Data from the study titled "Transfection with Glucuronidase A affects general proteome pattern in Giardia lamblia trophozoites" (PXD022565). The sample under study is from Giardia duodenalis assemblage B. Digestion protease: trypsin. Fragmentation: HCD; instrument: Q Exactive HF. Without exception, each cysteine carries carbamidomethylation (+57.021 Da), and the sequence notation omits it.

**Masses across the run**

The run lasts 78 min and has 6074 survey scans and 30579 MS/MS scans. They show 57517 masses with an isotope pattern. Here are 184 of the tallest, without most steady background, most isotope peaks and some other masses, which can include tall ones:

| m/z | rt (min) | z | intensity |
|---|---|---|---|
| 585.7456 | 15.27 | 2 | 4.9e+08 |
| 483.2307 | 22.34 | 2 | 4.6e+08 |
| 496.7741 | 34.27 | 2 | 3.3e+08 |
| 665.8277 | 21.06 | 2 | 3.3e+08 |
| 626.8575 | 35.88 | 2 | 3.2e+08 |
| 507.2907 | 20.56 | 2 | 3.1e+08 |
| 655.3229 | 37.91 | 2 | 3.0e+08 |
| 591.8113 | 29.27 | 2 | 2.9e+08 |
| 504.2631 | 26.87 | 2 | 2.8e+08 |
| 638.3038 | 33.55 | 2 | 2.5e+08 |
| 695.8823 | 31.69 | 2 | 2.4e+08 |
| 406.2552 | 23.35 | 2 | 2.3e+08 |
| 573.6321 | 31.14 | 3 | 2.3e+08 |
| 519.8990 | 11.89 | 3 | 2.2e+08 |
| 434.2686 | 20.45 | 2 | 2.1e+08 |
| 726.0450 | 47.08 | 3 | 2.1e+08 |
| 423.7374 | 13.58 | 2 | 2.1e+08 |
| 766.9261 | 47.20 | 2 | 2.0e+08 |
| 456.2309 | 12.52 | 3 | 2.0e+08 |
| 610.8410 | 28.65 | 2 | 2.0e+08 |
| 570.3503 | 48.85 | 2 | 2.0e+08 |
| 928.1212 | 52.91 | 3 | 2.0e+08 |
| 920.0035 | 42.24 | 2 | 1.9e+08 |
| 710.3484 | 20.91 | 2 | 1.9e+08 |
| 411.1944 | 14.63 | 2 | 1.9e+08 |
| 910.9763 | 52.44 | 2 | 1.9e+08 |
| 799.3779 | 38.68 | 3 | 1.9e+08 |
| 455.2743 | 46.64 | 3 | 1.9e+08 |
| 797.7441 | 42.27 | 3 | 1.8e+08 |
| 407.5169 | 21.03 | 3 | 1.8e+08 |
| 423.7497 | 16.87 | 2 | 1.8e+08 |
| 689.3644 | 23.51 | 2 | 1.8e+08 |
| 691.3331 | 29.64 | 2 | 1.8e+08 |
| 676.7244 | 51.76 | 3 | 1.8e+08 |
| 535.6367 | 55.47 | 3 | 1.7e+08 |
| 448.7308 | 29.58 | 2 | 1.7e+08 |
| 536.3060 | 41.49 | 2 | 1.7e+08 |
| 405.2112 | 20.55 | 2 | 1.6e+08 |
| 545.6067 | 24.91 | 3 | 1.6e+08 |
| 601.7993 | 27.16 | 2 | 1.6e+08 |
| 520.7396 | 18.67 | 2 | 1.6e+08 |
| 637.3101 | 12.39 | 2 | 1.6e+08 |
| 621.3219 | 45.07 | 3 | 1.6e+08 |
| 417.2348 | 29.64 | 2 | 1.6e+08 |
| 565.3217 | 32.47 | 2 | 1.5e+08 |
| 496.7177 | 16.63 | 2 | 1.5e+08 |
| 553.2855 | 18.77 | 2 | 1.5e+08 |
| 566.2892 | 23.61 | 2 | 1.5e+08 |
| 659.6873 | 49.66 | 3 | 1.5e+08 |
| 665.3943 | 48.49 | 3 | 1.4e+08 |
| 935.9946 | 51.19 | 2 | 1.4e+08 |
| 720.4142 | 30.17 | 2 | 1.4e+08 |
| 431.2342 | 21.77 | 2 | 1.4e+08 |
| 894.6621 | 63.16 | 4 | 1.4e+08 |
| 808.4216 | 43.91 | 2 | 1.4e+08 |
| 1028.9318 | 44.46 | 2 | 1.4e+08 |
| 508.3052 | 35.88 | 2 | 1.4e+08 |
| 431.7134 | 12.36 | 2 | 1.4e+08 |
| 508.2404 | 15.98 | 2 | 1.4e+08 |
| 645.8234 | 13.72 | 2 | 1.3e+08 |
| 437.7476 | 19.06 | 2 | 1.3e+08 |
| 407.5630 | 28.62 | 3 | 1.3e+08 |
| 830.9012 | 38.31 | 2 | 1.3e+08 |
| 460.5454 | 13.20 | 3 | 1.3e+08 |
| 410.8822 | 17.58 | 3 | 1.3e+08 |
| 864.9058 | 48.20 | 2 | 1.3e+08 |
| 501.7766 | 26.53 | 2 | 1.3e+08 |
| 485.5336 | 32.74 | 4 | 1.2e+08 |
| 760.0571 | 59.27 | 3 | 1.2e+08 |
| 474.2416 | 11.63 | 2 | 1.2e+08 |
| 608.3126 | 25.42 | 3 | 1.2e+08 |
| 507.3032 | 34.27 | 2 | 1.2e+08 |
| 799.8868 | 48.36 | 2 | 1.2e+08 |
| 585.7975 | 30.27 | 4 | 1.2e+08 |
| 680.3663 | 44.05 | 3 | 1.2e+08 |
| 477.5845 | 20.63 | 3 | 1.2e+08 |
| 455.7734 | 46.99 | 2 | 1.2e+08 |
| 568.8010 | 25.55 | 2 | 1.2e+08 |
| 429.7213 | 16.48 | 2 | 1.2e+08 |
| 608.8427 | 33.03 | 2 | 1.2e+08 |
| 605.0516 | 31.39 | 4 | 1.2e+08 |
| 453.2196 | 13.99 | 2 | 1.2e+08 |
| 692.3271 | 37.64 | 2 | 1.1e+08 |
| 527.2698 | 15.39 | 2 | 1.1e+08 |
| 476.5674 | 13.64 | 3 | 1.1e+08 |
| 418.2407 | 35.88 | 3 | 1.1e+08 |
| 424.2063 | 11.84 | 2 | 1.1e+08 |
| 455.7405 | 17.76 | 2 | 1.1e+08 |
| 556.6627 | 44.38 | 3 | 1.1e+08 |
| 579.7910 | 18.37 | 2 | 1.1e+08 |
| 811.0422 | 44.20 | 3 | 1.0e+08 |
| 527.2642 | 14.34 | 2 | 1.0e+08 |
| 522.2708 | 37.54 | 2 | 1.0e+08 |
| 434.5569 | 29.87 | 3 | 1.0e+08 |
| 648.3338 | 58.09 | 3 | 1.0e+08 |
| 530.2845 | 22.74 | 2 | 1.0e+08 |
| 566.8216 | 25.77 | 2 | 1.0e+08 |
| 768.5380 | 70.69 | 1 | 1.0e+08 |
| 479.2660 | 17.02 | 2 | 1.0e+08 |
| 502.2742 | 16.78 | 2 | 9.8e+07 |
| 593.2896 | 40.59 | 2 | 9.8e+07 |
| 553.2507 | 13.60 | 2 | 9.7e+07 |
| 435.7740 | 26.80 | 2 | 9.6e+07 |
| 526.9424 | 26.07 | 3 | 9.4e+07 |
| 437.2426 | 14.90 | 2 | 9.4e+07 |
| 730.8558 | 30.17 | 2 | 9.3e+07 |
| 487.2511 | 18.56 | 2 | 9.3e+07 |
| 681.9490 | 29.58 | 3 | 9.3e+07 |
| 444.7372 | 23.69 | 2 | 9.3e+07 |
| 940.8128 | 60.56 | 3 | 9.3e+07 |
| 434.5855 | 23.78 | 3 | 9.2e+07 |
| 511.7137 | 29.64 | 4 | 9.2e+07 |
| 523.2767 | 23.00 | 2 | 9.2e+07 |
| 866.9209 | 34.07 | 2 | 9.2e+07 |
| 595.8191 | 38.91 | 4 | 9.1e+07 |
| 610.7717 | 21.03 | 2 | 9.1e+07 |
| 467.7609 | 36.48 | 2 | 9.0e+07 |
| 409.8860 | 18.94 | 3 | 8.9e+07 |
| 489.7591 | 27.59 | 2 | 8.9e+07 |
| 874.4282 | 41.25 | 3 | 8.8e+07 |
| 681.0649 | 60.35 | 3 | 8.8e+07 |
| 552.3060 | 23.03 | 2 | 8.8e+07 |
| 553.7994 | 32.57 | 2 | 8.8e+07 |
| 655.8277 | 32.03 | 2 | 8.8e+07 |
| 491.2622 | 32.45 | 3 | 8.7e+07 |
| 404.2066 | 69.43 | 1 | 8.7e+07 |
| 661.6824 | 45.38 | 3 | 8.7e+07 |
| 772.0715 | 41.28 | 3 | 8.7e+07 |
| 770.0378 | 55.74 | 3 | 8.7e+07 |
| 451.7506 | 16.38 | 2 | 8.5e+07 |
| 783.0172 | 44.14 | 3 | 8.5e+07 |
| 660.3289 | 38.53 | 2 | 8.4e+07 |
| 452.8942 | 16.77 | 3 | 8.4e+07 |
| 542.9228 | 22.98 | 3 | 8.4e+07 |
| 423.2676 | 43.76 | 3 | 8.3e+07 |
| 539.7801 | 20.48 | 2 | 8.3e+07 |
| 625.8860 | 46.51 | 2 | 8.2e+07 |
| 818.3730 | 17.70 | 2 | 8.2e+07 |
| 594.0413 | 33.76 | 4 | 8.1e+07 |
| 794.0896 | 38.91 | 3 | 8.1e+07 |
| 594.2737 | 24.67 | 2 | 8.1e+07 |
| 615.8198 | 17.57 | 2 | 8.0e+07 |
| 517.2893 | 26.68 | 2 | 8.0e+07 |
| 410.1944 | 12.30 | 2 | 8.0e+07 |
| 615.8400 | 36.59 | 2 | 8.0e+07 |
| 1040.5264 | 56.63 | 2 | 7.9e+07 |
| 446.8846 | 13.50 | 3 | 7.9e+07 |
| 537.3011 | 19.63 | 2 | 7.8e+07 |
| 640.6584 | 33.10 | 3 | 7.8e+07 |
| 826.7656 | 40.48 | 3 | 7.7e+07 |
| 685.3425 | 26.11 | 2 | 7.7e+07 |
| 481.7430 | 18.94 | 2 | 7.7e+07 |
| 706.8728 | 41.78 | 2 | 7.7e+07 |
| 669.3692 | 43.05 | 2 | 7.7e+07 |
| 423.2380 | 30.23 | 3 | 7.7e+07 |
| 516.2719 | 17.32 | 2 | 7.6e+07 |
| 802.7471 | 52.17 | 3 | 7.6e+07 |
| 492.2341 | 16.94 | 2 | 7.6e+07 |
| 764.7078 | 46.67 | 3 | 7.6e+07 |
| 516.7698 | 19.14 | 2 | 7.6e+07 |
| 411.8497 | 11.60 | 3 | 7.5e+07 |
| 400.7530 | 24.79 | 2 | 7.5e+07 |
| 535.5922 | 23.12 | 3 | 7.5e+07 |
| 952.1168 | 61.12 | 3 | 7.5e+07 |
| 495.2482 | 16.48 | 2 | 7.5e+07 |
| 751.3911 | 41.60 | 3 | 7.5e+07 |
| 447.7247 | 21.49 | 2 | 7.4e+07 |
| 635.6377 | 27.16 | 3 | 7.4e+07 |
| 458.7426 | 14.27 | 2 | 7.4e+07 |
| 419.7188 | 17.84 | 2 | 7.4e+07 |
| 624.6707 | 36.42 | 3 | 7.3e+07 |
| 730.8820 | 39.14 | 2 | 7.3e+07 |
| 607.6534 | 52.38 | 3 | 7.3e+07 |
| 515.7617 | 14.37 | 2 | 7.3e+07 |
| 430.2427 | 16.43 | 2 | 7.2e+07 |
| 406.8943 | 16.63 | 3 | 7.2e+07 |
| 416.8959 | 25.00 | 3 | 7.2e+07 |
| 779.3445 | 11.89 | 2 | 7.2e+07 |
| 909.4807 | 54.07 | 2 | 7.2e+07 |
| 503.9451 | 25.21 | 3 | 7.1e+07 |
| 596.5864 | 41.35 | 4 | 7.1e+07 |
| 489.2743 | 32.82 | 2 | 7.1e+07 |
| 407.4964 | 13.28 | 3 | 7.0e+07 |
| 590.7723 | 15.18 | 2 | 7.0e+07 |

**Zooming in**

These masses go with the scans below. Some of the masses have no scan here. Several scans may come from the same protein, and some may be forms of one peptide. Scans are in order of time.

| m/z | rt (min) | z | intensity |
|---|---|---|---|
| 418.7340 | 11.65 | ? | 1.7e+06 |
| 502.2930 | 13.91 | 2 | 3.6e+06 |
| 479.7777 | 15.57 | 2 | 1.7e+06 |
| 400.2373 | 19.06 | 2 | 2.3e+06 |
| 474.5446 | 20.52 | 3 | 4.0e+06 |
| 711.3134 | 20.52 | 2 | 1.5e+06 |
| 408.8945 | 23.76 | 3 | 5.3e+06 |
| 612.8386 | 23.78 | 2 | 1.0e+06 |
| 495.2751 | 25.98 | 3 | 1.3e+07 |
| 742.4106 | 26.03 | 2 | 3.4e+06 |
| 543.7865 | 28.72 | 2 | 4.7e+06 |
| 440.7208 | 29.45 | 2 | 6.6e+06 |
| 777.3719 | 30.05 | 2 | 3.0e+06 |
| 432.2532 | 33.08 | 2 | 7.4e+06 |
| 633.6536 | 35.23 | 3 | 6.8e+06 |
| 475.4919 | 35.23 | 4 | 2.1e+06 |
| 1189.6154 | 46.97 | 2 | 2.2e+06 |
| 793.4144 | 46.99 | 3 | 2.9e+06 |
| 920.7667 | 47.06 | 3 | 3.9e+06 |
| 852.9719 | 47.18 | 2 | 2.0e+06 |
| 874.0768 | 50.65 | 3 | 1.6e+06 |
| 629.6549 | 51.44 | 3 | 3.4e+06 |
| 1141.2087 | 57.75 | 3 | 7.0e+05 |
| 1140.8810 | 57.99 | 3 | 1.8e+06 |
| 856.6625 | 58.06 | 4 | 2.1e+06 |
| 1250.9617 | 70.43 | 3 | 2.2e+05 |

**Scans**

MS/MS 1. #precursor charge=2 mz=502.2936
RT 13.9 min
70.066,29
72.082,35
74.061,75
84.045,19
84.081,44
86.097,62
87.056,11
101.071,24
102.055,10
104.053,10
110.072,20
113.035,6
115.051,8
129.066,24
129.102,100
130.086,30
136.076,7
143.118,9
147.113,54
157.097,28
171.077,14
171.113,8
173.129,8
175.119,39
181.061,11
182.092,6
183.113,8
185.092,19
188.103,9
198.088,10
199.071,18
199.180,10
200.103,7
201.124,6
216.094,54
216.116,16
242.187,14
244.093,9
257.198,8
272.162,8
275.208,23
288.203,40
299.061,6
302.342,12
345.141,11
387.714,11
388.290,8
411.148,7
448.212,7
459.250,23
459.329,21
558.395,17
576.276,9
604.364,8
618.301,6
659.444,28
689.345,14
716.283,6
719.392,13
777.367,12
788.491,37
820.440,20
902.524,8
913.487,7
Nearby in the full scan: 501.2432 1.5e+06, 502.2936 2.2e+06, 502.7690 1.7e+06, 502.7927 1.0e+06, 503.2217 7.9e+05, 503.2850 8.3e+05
Putative peptide: TNETVALKK
Conf.: 0.99
Alternative assignments: none close
Peak assignments:
147.113 → y1
275.208 → y2
388.290 → y3
459.329 → y4
558.395 → y5
659.444 → y6
788.491 → y7
902.524 → y8
216.094 → b2
345.141 → b3
129.102 → y1-H2O
130.086 → y1-NH3
257.198 → y2-H2O
198.088 → b2-H2O
199.071 → b2-NH3
74.061 → a1
188.103 → a2
143.118 → VA-CO internal
171.113 → VA internal
173.129 → TV-CO internal
183.113 → TV-H2O internal
201.124 → TV internal
242.187 → LK internal
244.093 → NE internal
272.162 → TVA internal
72.082 → immonium V
84.045 → immonium E-H2O
84.081 → immonium K-NH3
86.097 → immonium L/I
87.056 → immonium N
102.055 → immonium E

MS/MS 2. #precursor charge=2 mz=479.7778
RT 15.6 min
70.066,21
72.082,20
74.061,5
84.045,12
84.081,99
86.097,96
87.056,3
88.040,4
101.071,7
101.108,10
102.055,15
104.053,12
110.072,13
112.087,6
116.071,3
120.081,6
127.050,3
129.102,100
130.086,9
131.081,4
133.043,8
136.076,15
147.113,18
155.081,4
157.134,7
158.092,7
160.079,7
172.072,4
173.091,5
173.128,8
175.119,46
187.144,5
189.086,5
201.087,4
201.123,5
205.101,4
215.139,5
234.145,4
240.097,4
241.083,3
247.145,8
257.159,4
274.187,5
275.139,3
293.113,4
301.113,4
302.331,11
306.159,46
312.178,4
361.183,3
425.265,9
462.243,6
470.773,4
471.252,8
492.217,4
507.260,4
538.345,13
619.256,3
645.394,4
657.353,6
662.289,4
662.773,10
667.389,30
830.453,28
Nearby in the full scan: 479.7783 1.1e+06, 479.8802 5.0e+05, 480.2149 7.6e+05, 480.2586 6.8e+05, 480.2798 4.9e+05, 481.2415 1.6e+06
Putative peptide: KYEIIHR
Conf.: 0.99
Alternative assignments: none close
Peak assignments:
175.119 → y1
312.178 → y2
425.265 → y3
538.345 → y4
667.389 → y5
830.453 → y6
158.092 → y1-NH3
275.139 → b2-NH3
101.108 → a1
470.773 → parent-H2O++
84.045 → immonium E-H2O
84.081 → immonium K-NH3
86.097 → immonium L/I
102.055 → immonium E
110.072 → immonium H
112.087 → immonium R-NH3
136.076 → immonium Y

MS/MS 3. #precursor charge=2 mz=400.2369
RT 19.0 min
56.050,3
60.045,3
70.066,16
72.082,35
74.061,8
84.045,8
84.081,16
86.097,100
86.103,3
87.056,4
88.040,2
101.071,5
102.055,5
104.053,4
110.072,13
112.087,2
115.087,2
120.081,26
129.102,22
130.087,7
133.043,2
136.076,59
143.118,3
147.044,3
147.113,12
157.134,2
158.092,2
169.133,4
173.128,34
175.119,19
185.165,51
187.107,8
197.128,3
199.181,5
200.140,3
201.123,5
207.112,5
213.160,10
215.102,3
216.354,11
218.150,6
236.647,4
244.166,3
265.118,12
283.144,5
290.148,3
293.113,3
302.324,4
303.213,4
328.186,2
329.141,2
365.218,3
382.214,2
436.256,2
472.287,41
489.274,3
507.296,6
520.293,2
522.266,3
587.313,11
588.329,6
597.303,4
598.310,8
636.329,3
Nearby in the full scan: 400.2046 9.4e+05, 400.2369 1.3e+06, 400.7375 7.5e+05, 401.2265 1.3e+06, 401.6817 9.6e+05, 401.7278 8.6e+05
Putative peptide: LVDPTVR
Conf.: 0.85
Alternative assignments: none close
Peak assignments:
175.119 → y1
472.287 → y4
236.647 → y4++
587.313 → y5
213.160 → b2
328.186 → b3
158.092 → y1-NH3
185.165 → a2
173.128 → TV-CO internal
187.107 → VD-CO internal
201.123 → TV internal
215.102 → VD internal
70.066 → immonium P
72.082 → immonium V
74.061 → immonium T
86.097 → immonium L/I
88.040 → immonium D
112.087 → immonium R-NH3

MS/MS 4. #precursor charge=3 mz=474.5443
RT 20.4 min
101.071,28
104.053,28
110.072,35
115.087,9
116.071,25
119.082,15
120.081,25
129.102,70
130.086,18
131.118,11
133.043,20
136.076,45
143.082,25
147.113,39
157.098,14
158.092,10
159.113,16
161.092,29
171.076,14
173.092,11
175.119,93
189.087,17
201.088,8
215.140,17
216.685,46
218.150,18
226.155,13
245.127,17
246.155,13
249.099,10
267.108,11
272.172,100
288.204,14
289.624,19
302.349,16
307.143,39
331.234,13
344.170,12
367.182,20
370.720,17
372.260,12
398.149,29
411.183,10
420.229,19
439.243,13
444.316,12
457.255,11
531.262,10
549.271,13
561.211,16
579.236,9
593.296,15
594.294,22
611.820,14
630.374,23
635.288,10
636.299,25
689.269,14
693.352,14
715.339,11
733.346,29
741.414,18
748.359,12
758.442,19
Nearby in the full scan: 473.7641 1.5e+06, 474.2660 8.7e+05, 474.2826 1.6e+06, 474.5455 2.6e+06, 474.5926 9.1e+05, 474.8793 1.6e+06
Putative peptide: MEHYQPSELCK
Conf.: 0.99
Alternative assignments: none close
Peak assignments:
147.113 → y1
307.143 → y2
420.229 → y3
549.271 → y4
636.299 → y5
733.346 → y6
367.182 → y6++
398.149 → b3
561.211 → b4
689.269 → b5
129.102 → y1-H2O
130.086 → y1-NH3
531.262 → y4-H2O
715.339 → y6-H2O
101.071 → immonium Q
104.053 → immonium M
110.072 → immonium H
133.043 → immonium C(cam)
136.076 → immonium Y

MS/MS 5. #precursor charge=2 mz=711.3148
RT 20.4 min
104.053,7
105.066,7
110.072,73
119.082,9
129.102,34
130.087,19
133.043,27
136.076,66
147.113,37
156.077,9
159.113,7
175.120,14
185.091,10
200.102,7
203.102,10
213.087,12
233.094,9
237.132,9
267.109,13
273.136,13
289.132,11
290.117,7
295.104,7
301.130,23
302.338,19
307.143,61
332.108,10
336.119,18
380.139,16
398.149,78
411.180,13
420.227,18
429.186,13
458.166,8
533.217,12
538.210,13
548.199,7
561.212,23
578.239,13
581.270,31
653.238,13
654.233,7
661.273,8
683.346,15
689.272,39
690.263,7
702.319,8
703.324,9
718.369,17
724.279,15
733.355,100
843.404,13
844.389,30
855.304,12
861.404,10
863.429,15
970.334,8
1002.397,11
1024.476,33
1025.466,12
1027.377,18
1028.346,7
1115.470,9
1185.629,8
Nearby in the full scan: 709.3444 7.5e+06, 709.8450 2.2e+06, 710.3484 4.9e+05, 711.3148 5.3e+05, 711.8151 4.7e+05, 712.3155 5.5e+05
Same neutral mass as scan 4, at another charge and at about the same time. The peaks in common include scan 4's b3, b4, b5, y1, y2, y3 and y6.
Putative peptide: MEHYQPSELCK
Conf.: 0.99
Alternative assignments: none close
Peak assignments:
147.113 → y1
307.143 → y2
420.227 → y3
733.355 → y6
1024.476 → y8
581.270 → y9++
398.149 → b3
561.212 → b4
689.272 → b5
1002.397 → b8
129.102 → y1-H2O
130.087 → y1-NH3
289.132 → y2-H2O
290.117 → y2-NH3
843.404 → y7-H2O
844.389 → y7-NH3
380.139 → b3-H2O
233.094 → a2
533.217 → a4
661.273 → a5
185.091 → PS internal
267.109 → EH internal
273.136 → HY-CO internal
301.130 → HY internal
429.186 → HYQ internal
104.053 → immonium M
110.072 → immonium H
133.043 → immonium C(cam)
136.076 → immonium Y

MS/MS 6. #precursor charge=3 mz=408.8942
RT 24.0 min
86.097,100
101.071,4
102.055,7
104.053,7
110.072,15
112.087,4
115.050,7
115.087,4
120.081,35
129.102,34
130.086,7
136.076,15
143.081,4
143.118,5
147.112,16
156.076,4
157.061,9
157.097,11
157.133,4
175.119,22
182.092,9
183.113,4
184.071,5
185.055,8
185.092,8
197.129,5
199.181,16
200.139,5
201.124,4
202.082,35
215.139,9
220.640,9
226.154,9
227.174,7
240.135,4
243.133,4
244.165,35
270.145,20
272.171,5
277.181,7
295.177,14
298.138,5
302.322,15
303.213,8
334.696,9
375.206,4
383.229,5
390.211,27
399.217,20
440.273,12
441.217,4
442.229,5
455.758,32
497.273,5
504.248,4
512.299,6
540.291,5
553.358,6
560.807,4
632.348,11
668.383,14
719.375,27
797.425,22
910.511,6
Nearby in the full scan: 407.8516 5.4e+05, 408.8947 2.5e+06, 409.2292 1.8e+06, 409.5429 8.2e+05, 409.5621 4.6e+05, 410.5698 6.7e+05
Putative peptide: SNILEDIHKR
Conf.: 0.99
Alternative assignments: none close
Peak assignments:
175.119 → y1
303.213 → y2
440.273 → y3
220.640 → y3++
553.358 → y4
277.181 → y4++
668.383 → y5
334.696 → y5++
797.425 → y6
399.217 → y6++
910.511 → y7
455.758 → y7++
512.299 → y8++
202.082 → b2
390.211 → y6-H2O++
560.807 → y9-NH3++
184.071 → b2-H2O
185.055 → b2-NH3
298.138 → b3-NH3
199.181 → IL-CO internal
215.139 → LE-CO internal
227.174 → IL internal
243.133 → LE internal
86.097 → immonium L/I
102.055 → immonium E
110.072 → immonium H
112.087 → immonium R-NH3

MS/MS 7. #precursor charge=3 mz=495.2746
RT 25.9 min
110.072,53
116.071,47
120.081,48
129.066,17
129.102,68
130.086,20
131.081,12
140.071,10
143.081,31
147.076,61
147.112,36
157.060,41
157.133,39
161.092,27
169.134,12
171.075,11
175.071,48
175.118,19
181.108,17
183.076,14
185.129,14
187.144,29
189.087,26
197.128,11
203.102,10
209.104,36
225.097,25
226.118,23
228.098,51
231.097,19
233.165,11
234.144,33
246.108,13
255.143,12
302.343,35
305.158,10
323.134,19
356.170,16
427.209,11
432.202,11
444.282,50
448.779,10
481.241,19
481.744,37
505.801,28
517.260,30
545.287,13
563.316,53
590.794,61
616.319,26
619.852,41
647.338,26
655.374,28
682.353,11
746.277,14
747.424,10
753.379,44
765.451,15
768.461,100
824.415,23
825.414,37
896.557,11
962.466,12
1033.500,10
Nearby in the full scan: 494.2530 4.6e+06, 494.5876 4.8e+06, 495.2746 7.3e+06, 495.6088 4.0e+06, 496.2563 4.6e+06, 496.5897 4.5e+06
Putative peptide: SSAIDNKPNLPLSK
Conf.: 0.99
Alternative assignments: none close
Peak assignments:
147.112 → y1
234.144 → y2
444.282 → y4
768.461 → y7
896.557 → y8
448.779 → y8++
505.801 → y9++
563.316 → y10++
619.852 → y11++
655.374 → y12++
175.071 → b2
246.108 → b3
129.102 → y1-H2O
130.086 → y1-NH3
157.060 → b2-H2O
228.098 → b3-H2O
147.076 → a2
Probable co-eluting peptide: STIFAHAHALCPR/3 at m/z 494.25, with y1 175.118, b2 189.087, y3 432.202, y4 545.287, y5 616.319, y6 753.379, y7 824.415

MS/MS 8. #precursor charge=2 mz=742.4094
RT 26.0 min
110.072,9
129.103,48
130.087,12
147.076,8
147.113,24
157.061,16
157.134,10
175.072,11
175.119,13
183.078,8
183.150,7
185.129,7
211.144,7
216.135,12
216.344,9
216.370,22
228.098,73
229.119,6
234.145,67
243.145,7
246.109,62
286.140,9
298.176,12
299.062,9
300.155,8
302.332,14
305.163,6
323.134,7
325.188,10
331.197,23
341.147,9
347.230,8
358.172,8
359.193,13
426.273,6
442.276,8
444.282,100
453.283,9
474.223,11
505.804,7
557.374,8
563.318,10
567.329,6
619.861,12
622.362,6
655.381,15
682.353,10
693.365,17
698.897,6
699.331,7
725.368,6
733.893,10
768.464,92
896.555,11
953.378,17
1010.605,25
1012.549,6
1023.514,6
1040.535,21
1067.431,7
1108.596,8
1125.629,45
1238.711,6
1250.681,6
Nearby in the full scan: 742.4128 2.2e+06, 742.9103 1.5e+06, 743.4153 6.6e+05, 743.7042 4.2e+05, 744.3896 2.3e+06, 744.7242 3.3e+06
Same neutral mass as scan 7, at another charge and at about the same time. Shared peaks include that scan's y2, y4, y7, y8, y9++, y10++, y11++ and y12++.
Putative peptide: SSAIDNKPNLPLSK
Conf.: 0.99
Alternative assignments: none close
Peak assignments:
147.113 → y1
234.145 → y2
347.230 → y3
444.282 → y4
768.464 → y7
896.555 → y8
1010.605 → y9
505.804 → y9++
1125.629 → y10
563.318 → y10++
1238.711 → y11
619.861 → y11++
655.381 → y12++
698.897 → y13++
175.072 → b2
246.109 → b3
359.193 → b4
474.223 → b5
1040.535 → b10
1250.681 → b12
129.103 → y1-H2O
130.087 → y1-NH3
216.135 → y2-H2O
426.273 → y4-H2O
1108.596 → y10-NH3
157.061 → b2-H2O
228.098 → b3-H2O
699.331 → b7-NH3
1023.514 → b10-NH3
147.076 → a2
331.197 → a4
1012.549 → a10
733.893 → parent-NH3++
157.134 → AI-CO internal
183.150 → LP-CO internal
185.129 → AI internal
211.144 → LP internal
229.119 → ID internal
243.145 → NK internal
298.176 → PLS internal
300.155 → AID internal
325.188 → PNL internal
358.172 → DNK internal
453.283 → KPNL internal

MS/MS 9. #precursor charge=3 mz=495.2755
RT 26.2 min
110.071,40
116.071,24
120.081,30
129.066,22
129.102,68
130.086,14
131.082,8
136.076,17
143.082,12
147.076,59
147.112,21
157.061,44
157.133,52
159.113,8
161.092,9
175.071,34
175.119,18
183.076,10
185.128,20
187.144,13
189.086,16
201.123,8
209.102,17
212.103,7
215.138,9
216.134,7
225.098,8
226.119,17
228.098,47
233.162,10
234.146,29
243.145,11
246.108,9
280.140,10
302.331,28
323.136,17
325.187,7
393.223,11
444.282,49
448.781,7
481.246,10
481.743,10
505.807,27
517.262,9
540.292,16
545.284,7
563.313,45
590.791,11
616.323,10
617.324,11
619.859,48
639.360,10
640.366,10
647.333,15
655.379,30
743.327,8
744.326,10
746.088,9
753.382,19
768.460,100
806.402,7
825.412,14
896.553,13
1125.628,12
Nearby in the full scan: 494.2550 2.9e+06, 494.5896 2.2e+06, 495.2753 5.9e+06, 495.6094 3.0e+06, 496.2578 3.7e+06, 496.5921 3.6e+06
The same neutral mass as scan 8, in a different charge state and at about the same time. Shared peaks include that scan's y4, y7, y8, y9++, y10, y10++, y11++ and y12++.
Putative peptide: SSAIDNKPNLPLSK
Conf.: 0.99
Alternative assignments: none close
Peak assignments:
147.112 → y1
234.146 → y2
444.282 → y4
768.460 → y7
896.553 → y8
448.781 → y8++
505.807 → y9++
1125.628 → y10
563.313 → y10++
619.859 → y11++
655.379 → y12++
175.071 → b2
246.108 → b3
129.102 → y1-H2O
130.086 → y1-NH3
216.134 → y2-H2O
157.061 → b2-H2O
228.098 → b3-H2O
617.324 → b12-NH3++
147.076 → a2
157.133 → AI-CO internal
185.128 → AI internal
201.123 → LS internal
212.103 → PN internal
243.145 → NK internal
325.187 → PNL internal

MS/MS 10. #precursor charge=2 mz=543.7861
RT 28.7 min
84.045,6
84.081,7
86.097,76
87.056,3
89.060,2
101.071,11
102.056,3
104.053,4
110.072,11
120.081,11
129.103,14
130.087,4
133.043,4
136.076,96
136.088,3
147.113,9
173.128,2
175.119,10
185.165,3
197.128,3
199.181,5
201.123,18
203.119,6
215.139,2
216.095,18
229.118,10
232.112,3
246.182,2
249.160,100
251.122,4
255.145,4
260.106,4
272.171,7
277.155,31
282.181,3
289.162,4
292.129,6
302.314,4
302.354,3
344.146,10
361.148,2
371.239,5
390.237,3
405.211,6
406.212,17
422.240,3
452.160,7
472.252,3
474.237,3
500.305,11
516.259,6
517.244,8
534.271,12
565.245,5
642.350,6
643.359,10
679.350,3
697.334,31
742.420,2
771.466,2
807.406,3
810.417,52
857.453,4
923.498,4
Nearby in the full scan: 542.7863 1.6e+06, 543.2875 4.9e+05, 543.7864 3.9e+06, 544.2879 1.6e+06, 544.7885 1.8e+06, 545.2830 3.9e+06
Putative peptide: YIIYQCVK
Conf.: 0.99
Alternative assignments: none close
Peak assignments:
147.113 → y1
246.182 → y2
406.212 → y3
534.271 → y4
697.334 → y5
810.417 → y6
923.498 → y7
277.155 → b2
390.237 → b3
129.103 → y1-H2O
130.087 → y1-NH3
516.259 → y4-H2O
517.244 → y4-NH3
249.160 → a2
232.112 → CV-CO internal
260.106 → CV internal
292.129 → YQ internal
405.211 → IYQ internal
452.160 → YQC internal
565.245 → IYQC internal
84.045 → immonium Q-NH3
84.081 → immonium K-NH3
86.097 → immonium L/I
101.071 → immonium Q
133.043 → immonium C(cam)
136.076 → immonium Y

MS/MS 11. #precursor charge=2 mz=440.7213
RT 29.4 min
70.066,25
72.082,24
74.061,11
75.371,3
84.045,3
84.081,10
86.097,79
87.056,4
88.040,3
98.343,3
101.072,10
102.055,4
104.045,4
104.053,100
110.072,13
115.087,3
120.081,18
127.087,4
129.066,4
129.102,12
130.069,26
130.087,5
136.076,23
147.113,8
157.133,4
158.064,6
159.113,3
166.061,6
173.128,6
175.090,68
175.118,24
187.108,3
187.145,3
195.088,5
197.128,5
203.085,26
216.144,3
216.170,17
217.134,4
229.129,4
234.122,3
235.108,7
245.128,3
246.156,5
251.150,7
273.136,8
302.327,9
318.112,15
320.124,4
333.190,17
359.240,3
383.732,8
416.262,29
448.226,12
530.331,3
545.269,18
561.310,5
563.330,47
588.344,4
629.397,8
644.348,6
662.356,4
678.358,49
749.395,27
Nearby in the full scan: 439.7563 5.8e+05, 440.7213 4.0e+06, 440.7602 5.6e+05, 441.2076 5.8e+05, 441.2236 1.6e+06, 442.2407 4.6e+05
Putative peptide: MADFGLAR
Conf.: 0.99
Alternative assignments: none close
Peak assignments:
175.118 → y1
246.156 → y2
359.240 → y3
416.262 → y4
563.330 → y5
678.358 → y6
749.395 → y7
203.085 → b2
318.112 → b3
229.129 → y2-NH3
175.090 → a2
320.124 → DFG internal
86.097 → immonium L/I
88.040 → immonium D
104.053 → immonium M
120.081 → immonium F

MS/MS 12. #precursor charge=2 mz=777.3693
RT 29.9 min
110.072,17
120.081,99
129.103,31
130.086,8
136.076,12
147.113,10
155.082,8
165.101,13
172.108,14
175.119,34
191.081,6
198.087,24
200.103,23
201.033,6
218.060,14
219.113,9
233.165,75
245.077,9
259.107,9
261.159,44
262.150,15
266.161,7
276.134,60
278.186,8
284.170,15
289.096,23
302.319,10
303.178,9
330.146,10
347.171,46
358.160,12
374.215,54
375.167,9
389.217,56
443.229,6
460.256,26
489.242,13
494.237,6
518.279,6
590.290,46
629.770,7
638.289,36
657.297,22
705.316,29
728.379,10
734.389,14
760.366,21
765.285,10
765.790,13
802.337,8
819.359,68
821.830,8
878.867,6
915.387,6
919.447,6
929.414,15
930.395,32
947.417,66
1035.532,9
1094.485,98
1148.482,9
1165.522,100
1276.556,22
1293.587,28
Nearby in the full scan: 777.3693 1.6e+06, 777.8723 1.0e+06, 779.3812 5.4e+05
Putative peptide: IFQAFQNDTDAQR
Conf.: 0.99
Alternative assignments: none close
Peak assignments:
175.119 → y1
303.178 → y2
374.215 → y3
489.242 → y4
590.290 → y5
705.316 → y6
819.359 → y7
947.417 → y8
1094.485 → y9
1165.522 → y10
1293.587 → y11
261.159 → b2
389.217 → b3
460.256 → b4
802.337 → y7-NH3
929.414 → y8-H2O
930.395 → y8-NH3
1276.556 → y11-NH3
638.289 → y11-H2O++
443.229 → b4-NH3
233.165 → a2
172.108 → QA-CO internal
200.103 → QA internal
219.113 → AF internal
276.134 → FQ internal
347.171 → FQA internal
494.237 → FQAF internal
120.081 → immonium F

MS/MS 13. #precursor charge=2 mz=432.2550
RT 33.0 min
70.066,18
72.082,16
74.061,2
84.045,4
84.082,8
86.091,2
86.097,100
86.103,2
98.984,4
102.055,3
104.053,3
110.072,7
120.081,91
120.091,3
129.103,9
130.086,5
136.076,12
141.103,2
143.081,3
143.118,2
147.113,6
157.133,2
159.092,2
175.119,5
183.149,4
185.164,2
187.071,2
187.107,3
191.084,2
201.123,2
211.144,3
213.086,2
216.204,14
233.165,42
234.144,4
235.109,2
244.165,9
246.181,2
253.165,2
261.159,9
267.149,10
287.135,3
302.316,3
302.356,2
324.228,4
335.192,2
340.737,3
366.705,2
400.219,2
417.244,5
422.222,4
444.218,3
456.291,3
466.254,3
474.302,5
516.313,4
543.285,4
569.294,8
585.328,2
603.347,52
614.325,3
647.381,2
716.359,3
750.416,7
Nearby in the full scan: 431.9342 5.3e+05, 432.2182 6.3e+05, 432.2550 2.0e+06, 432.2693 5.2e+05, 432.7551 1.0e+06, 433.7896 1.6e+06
Putative peptide: LFDKVNK
Conf.: 0.20
Alternative assignments: LFSVIRE (prob. 0.15)
More than one sequence is compatible with the scan.
Peak assignments, assuming the first:
147.113 → y1
750.416 → y6
261.159 → b2
603.347 → b5
129.103 → y1-H2O
130.086 → y1-NH3
585.328 → y5-H2O
366.705 → y6-H2O++
233.165 → a2
72.082 → immonium V
84.082 → immonium K-NH3
86.097 → immonium L/I
120.081 → immonium F

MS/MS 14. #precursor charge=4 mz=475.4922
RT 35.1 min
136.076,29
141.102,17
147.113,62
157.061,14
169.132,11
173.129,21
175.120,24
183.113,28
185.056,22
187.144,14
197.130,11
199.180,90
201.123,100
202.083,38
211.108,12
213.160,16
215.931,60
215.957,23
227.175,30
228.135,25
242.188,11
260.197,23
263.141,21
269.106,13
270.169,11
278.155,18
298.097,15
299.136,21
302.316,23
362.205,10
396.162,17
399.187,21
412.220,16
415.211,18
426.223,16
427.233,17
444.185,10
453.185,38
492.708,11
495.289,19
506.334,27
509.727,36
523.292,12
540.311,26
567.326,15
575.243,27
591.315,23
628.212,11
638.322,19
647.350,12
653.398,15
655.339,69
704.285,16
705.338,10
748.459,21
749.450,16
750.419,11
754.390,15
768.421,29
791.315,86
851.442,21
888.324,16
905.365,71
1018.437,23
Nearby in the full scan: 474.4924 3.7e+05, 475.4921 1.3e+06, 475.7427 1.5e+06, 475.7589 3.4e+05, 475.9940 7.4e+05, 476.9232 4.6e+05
Putative peptide: DLKPSNLLLNSECHMK
Conf.: 0.99
Alternative assignments: none close
Peak assignments:
147.113 → y1
278.155 → y2
415.211 → y3
575.243 → y4
704.285 → y5
791.315 → y6
396.162 → y6++
905.365 → y7
453.185 → y7++
1018.437 → y8
509.727 → y8++
655.339 → b6
768.421 → b7
888.324 → y7-NH3
444.185 → y7-H2O++
211.108 → b2-H2O
523.292 → b5-H2O
638.322 → b6-NH3
750.419 → b7-H2O
201.123 → a2
199.180 → LL-CO internal
202.083 → SN internal
227.175 → LL internal
228.135 → NL internal
242.188 → LK internal
269.106 → HM internal
298.097 → CH internal
299.136 → PSN internal
412.220 → PSNL internal
427.233 → KPSN internal

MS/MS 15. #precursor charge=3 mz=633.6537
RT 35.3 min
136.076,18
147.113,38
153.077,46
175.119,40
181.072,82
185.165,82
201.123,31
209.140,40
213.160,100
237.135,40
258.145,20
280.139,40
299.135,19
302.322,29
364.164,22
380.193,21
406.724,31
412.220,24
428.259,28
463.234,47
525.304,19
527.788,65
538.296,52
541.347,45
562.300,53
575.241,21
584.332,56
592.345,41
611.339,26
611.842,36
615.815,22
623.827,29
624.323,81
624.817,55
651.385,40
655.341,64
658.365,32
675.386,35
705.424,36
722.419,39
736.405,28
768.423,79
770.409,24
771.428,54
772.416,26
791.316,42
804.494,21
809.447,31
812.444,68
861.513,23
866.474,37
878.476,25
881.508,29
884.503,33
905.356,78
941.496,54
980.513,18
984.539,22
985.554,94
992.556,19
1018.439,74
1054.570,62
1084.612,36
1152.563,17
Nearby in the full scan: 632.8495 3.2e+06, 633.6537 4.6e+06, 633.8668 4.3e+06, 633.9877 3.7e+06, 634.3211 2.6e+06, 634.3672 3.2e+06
Same neutral mass as scan 14, at another charge and at about the same time. Shared peaks include scan 14's b6, b7, y1, y4, y6, y7 and y8.
Putative peptide: DLKPSNLLLNSECHMK
Conf.: 0.90
Alternative assignments: none close
Peak assignments:
147.113 → y1
575.241 → y4
791.316 → y6
905.356 → y7
1018.439 → y8
655.341 → b6
768.423 → b7
881.508 → b8
201.123 → a2
Probable co-eluting peptide: VLLEHIVGMQK/2 at m/z 633.87, with b2 213.160, y4 463.234, y5 562.300, b5 592.345, y6 675.386, b6 705.424, b7 804.494, y7 812.444, b8 861.513, b9 992.556, y9 1054.570

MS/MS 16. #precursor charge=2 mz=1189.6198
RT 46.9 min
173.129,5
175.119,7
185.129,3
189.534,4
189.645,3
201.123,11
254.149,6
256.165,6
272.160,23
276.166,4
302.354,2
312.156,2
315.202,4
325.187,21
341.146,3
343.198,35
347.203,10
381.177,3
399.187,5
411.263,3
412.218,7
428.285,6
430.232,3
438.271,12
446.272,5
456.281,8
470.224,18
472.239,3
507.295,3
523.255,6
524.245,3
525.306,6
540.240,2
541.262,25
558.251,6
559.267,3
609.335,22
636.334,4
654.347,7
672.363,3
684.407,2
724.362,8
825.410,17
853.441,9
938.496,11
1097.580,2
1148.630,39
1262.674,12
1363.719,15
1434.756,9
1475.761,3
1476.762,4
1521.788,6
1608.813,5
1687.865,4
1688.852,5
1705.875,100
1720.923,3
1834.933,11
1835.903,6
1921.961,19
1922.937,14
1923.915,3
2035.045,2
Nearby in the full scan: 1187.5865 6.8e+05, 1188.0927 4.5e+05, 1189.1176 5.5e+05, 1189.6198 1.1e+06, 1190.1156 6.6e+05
Putative peptide: SIAALSEPSSATNPILTDYVATR via the M+1 peak
Conf.: 0.99
Alternative assignments: none close
Peak assignments:
175.119 → y1
276.166 → y2
347.203 → y3
446.272 → y4
609.335 → y5
724.362 → y6
825.410 → y7
938.496 → y8
1148.630 → y10
1262.674 → y11
1363.719 → y12
1434.756 → y13
1521.788 → y14
1608.813 → y15
1705.875 → y16
853.441 → y16++
1834.933 → y17
1921.961 → y18
2035.045 → y19
201.123 → b2
272.160 → b3
343.198 → b4
456.281 → b5
1687.865 → y16-H2O
1688.852 → y16-NH3
254.149 → b3-H2O
325.187 → b4-H2O
438.271 → b5-H2O
525.306 → b6-H2O
654.347 → b7-H2O
173.129 → a2
315.202 → a4
428.285 → a5
185.129 → IA internal
256.165 → IAA internal
558.251 → PSSATN internal

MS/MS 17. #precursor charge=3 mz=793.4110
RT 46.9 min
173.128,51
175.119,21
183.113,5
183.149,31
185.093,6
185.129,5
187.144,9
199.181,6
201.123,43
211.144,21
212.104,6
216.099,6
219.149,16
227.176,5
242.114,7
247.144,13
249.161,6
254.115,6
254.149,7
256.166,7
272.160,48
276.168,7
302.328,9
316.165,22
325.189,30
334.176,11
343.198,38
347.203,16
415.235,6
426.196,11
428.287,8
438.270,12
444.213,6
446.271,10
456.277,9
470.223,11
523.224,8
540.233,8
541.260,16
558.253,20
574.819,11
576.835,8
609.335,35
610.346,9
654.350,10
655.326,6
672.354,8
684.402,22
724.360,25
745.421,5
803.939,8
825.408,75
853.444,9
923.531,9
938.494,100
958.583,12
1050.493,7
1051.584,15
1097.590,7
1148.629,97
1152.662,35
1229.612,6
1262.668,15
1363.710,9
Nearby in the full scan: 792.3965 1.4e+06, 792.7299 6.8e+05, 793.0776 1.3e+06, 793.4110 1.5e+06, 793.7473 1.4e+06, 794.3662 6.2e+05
Putative peptide: SIAALSEPSSATNPILTDYVATR via the M+1 peak
Conf.: 0.99
Alternative assignments: none close
Peak assignments:
175.119 → y1
276.168 → y2
347.203 → y3
446.271 → y4
609.335 → y5
724.360 → y6
825.408 → y7
938.494 → y8
1051.584 → y9
1148.629 → y10
574.819 → y10++
1262.668 → y11
1363.710 → y12
853.444 → y16++
201.123 → b2
272.160 → b3
343.198 → b4
456.277 → b5
672.354 → b7
1229.612 → b13
183.113 → b2-H2O
254.149 → b3-H2O
325.189 → b4-H2O
438.270 → b5-H2O
654.350 → b7-H2O
173.128 → a2
428.287 → a5
183.149 → PI-CO internal
185.093 → PS internal
185.129 → IA internal
199.181 → IL-CO internal
211.144 → PI internal
212.104 → NP internal
216.099 → TN internal
227.176 → IL internal
256.166 → IAA internal
334.176 → YVA internal
558.253 → PSSATN internal

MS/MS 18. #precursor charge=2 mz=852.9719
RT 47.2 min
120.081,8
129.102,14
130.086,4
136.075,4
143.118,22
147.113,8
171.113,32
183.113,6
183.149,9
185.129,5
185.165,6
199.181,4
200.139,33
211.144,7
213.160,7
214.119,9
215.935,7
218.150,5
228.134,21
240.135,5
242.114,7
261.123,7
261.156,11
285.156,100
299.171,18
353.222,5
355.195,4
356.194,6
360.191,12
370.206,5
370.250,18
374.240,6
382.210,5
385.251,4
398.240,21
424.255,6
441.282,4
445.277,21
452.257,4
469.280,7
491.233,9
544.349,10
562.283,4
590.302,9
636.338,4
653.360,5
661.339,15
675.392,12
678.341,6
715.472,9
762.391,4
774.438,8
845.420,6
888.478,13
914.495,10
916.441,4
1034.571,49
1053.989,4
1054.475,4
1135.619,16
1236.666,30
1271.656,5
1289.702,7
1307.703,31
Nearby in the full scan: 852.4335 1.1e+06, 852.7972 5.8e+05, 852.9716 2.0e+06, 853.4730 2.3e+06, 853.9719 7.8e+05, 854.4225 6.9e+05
Putative peptide: AVNIATTPYVMVALNK
Conf.: 0.99
Alternative assignments: none close
Peak assignments:
147.113 → y1
261.156 → y2
374.240 → y3
445.277 → y4
544.349 → y5
675.392 → y6
1034.571 → y9
1135.619 → y10
1236.666 → y11
1307.703 → y12
171.113 → b2
285.156 → b3
398.240 → b4
469.280 → b5
129.102 → y1-H2O
130.086 → y1-NH3
1289.702 → y12-H2O
653.360 → b7-H2O
143.118 → a2
441.282 → a5
185.129 → IA internal
200.139 → NI-CO internal
214.119 → VN internal
228.134 → NI internal
261.123 → PY internal
299.171 → NIA internal
360.191 → PYV internal
491.233 → PYVM internal
590.302 → PYVMV internal
661.339 → PYVMVA internal
136.075 → immonium Y

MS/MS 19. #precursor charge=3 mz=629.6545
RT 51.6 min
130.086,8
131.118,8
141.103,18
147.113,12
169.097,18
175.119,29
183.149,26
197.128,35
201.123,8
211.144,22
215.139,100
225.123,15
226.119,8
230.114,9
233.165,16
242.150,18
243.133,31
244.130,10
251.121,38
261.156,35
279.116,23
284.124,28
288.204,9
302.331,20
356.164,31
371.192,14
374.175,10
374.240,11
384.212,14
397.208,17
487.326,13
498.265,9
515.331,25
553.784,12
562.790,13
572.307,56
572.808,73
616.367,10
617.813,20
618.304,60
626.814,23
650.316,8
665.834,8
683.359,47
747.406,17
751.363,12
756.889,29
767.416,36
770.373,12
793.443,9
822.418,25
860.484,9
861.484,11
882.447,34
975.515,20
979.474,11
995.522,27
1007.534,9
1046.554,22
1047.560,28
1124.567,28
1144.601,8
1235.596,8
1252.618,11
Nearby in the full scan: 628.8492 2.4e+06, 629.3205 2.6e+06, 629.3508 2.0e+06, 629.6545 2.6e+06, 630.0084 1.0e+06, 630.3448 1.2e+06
Putative peptide: EIMFLQELDHDNIIR via the M+1 peak
Conf.: 0.99
Alternative assignments: none close
Peak assignments:
175.119 → y1
288.204 → y2
515.331 → y4
767.416 → y6
384.212 → y6++
882.447 → y7
995.522 → y8
498.265 → y8++
1124.567 → y9
562.790 → y9++
1252.618 → y10
626.814 → y10++
683.359 → y11++
756.889 → y12++
822.418 → y13++
243.133 → b2
374.175 → b3
553.784 → y9-H2O++
1235.596 → y10-NH3
617.813 → y10-H2O++
618.304 → y10-NH3++
225.123 → b2-H2O
356.164 → b3-H2O
215.139 → a2
242.150 → LQ internal
251.121 → MF-CO internal
279.116 → MF internal
371.192 → LQE internal

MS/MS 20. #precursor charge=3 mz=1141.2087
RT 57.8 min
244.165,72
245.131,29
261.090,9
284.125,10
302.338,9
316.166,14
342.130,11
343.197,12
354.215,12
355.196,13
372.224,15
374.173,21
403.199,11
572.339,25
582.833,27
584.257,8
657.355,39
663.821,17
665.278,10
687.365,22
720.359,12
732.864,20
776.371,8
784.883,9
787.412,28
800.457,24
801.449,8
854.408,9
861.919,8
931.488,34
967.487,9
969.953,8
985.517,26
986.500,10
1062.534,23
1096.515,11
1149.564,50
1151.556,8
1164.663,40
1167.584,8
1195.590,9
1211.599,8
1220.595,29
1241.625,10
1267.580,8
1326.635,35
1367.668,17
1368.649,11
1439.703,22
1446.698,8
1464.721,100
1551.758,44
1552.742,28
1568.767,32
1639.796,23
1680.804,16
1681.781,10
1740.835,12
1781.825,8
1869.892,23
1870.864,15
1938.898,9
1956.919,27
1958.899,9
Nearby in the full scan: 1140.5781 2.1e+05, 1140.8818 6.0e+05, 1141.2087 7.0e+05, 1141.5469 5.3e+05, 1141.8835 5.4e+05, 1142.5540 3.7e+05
Putative peptide: IMEVTGRPTPEDIEATESPFASMMLDSLQPK via the M+1 peak
Conf.: 0.90
Alternative assignments: none close
Peak assignments:
244.165 → y2
372.224 → y3
572.339 → y5
687.365 → y6
800.457 → y7
931.488 → y8
1062.534 → y9
1149.564 → y10
1220.595 → y11
1367.668 → y12
1464.721 → y13
732.864 → y13++
1551.758 → y14
776.371 → y14++
1680.804 → y15
1781.825 → y16
245.131 → b2
374.173 → b3
787.412 → b7
985.517 → b9
1211.599 → b11
1326.635 → b12
663.821 → b12++
1439.703 → b13
720.359 → b13++
1568.767 → b14
784.883 → b14++
1639.796 → b15
1740.835 → b16
1869.892 → b17
1956.919 → b18
354.215 → y3-H2O
355.196 → y3-NH3
1446.698 → y13-H2O
1096.515 → y20-H2O++
967.487 → b9-H2O
861.919 → b16-H2O++
1938.898 → b18-H2O
969.953 → b18-H2O++
261.090 → ME internal
316.166 → PFA internal
342.130 → PED internal
403.199 → SPFA internal
584.257 → PEDIE internal
665.278 → PFASMM internal

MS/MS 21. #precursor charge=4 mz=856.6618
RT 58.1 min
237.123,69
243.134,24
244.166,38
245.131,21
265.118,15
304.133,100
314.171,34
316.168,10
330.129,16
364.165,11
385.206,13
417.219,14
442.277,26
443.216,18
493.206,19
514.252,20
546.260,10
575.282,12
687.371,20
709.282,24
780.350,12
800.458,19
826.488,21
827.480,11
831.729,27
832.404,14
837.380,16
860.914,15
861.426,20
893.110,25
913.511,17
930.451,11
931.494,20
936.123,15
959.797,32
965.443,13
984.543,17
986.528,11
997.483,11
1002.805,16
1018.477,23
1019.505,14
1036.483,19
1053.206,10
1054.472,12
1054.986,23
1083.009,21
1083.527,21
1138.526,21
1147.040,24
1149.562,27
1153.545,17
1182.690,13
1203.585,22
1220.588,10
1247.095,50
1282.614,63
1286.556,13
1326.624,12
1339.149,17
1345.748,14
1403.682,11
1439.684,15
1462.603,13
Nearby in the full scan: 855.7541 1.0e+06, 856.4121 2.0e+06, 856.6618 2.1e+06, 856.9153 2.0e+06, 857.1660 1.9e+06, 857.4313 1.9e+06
Putative peptide: IMEVTGRPTPEDIEATESPFASMMLDSLQPK via the M+3 peak
Conf.: 0.90
Alternative assignments: none close
Peak assignments:
244.166 → y2
687.371 → y6
800.458 → y7
931.494 → y8
1149.562 → y10
575.282 → y10++
1220.588 → y11
245.131 → b2
1326.624 → b12
1203.585 → y11-NH3
832.404 → y15-NH3++
385.206 → b7-H2O++
1018.477 → b19-H2O++

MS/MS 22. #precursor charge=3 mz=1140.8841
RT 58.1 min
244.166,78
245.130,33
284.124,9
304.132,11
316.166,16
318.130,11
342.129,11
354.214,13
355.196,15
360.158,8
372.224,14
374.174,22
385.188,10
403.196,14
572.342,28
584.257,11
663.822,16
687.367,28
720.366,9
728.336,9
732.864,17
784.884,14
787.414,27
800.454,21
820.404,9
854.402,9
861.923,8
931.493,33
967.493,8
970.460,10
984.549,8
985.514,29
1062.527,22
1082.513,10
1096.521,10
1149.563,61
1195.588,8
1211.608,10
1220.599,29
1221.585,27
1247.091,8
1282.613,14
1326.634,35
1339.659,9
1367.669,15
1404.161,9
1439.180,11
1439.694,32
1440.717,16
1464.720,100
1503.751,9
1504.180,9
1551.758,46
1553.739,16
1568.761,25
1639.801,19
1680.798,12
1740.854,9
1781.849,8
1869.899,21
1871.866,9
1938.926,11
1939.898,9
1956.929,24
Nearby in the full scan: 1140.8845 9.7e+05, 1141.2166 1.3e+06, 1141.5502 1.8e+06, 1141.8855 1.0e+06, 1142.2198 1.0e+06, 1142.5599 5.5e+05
Putative peptide: IMEVTGRPTPEDIEATESPFASMMLDSLQPK
Conf.: 0.99
Alternative assignments: none close
Peak assignments:
244.166 → y2
372.224 → y3
572.342 → y5
687.367 → y6
800.454 → y7
931.493 → y8
1062.527 → y9
1149.563 → y10
1220.599 → y11
1367.669 → y12
1464.720 → y13
732.864 → y13++
1551.758 → y14
1680.798 → y15
1781.849 → y16
245.130 → b2
374.174 → b3
787.414 → b7
985.514 → b9
1211.608 → b11
1326.634 → b12
663.822 → b12++
720.366 → b13++
1568.761 → b14
784.884 → b14++
1639.801 → b15
820.404 → b15++
1740.854 → b16
1869.899 → b17
1956.929 → b18
354.214 → y3-H2O
355.196 → y3-NH3
1096.521 → y20-H2O++
967.493 → b9-H2O
861.923 → b16-H2O++
1938.926 → b18-H2O
1939.898 → b18-NH3
970.460 → b18-NH3++
316.166 → PFA internal
318.130 → TES internal
342.129 → PED internal
360.158 → MEV internal
403.196 → SPFA internal
584.257 → PEDIE internal

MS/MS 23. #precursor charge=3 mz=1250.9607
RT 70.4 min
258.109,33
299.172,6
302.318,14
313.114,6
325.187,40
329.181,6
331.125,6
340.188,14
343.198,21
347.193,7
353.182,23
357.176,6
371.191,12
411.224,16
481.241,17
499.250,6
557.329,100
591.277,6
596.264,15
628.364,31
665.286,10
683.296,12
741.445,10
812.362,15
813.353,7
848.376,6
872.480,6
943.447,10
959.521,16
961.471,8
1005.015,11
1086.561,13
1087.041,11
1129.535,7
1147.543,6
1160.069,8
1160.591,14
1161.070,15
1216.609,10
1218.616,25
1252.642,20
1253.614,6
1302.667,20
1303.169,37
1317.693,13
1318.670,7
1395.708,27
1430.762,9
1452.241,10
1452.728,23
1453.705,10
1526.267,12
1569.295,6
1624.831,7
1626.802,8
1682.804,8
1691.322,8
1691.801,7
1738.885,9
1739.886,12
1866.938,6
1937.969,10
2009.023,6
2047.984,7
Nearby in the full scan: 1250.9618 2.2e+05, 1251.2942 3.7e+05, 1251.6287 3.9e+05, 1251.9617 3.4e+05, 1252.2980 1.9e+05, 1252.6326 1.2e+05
Putative peptide: EAGIQDSFLWTALFYAAQNGHLVCVSMLAPLEAK
Conf.: 0.99
Alternative assignments: none close
Peak assignments:
347.193 → y3
557.329 → y5
628.364 → y6
741.445 → y7
872.480 → y8
959.521 → y9
1218.616 → y11
1317.693 → y12
1430.762 → y13
1624.831 → y15
1738.885 → y16
1866.938 → y17
1937.969 → y18
2009.023 → y19
1005.015 → y19++
1086.561 → y20++
1160.069 → y21++
1216.609 → y22++
1302.667 → y24++
1395.708 → y25++
1452.241 → y26++
1569.295 → y28++
1626.802 → y29++
258.109 → b3
371.191 → b4
499.250 → b5
848.376 → b8
961.471 → b9
1147.543 → b10
1161.070 → b21++
329.181 → y3-H2O
353.182 → b4-H2O
481.241 → b5-H2O
596.264 → b6-H2O
683.296 → b7-H2O
943.447 → b9-H2O
1129.535 → b10-H2O
343.198 → a4
299.172 → GIQ internal
313.114 → QDS-H2O internal
331.125 → QDS internal
340.188 → PLE internal
357.176 → IQD internal
411.224 → APLE internal
1303.169 → y24++ isotope
1739.886 → y16 isotope

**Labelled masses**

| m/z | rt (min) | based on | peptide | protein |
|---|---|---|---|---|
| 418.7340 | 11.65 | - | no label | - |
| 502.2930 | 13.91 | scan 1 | TNETVALKK | Mitogen-activated protein kinase (A0A132NS91) |
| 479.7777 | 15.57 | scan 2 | KYEIIHR | Mitogen-activated protein kinase (A0A132NS91) |
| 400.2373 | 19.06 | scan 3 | LVDPTVR | - |
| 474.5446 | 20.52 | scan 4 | MEHYQPSELCK | - |
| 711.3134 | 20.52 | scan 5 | MEHYQPSELCK | - |
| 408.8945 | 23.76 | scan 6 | SNILEDIHKR | Mitogen-activated protein kinase (A0A132NS91) |
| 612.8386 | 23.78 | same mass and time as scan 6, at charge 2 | SNILEDIHKR | Mitogen-activated protein kinase (A0A132NS91) |
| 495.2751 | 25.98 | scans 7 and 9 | SSAIDNKPNLPLSK | - |
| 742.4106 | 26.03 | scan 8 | SSAIDNKPNLPLSK | - |
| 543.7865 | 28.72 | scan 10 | YIIYQCVK | Mitogen-activated protein kinase (A0A132NS91) |
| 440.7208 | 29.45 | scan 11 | MADFGLAR | Mitogen-activated protein kinase (A0A132NS91) |
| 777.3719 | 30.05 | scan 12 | IFQAFQNDTDAQR | Mitogen-activated protein kinase (A0A132NS91) |
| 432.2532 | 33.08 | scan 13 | LFDKVNK (only a guess) | - |
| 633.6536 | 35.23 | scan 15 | DLKPSNLLLNSECHMK | Mitogen-activated protein kinase (A0A132NS91) |
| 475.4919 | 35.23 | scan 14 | DLKPSNLLLNSECHMK | Mitogen-activated protein kinase (A0A132NS91) |
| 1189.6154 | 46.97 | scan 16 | SIAALSEPSSATNPILTDYVATR via the M+1 peak | Mitogen-activated protein kinase (A0A132NS91) |
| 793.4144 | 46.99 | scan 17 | SIAALSEPSSATNPILTDYVATR via the M+1 peak | Mitogen-activated protein kinase (A0A132NS91) |
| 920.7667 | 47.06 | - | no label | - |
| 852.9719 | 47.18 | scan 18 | AVNIATTPYVMVALNK | - |
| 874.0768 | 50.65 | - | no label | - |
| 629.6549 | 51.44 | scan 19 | EIMFLQELDHDNIIR via the M+1 peak | Mitogen-activated protein kinase (A0A132NS91) |
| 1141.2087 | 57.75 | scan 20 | IMEVTGRPTPEDIEATESPFASMMLDSLQPK via the M+1 peak | Mitogen-activated protein kinase (A0A132NS91) |
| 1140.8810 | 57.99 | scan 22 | IMEVTGRPTPEDIEATESPFASMMLDSLQPK | Mitogen-activated protein kinase (A0A132NS91) |
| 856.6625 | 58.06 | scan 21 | IMEVTGRPTPEDIEATESPFASMMLDSLQPK via the M+3 peak | Mitogen-activated protein kinase (A0A132NS91) |
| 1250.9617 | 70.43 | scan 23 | EAGIQDSFLWTALFYAAQNGHLVCVSMLAPLEAK | - |

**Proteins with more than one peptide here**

- Scans 1, 2, 6, 10, 11, 12, 14, 15, 16, 17, 19, 20, 21 and 22: 10 peptides of Mitogen-activated protein kinase (QR46_3126, A0A132NS91). These scans cover residues 14-20, 37-58, 62-76, 106-123, 137-183 and 233-263 of its 361 residues.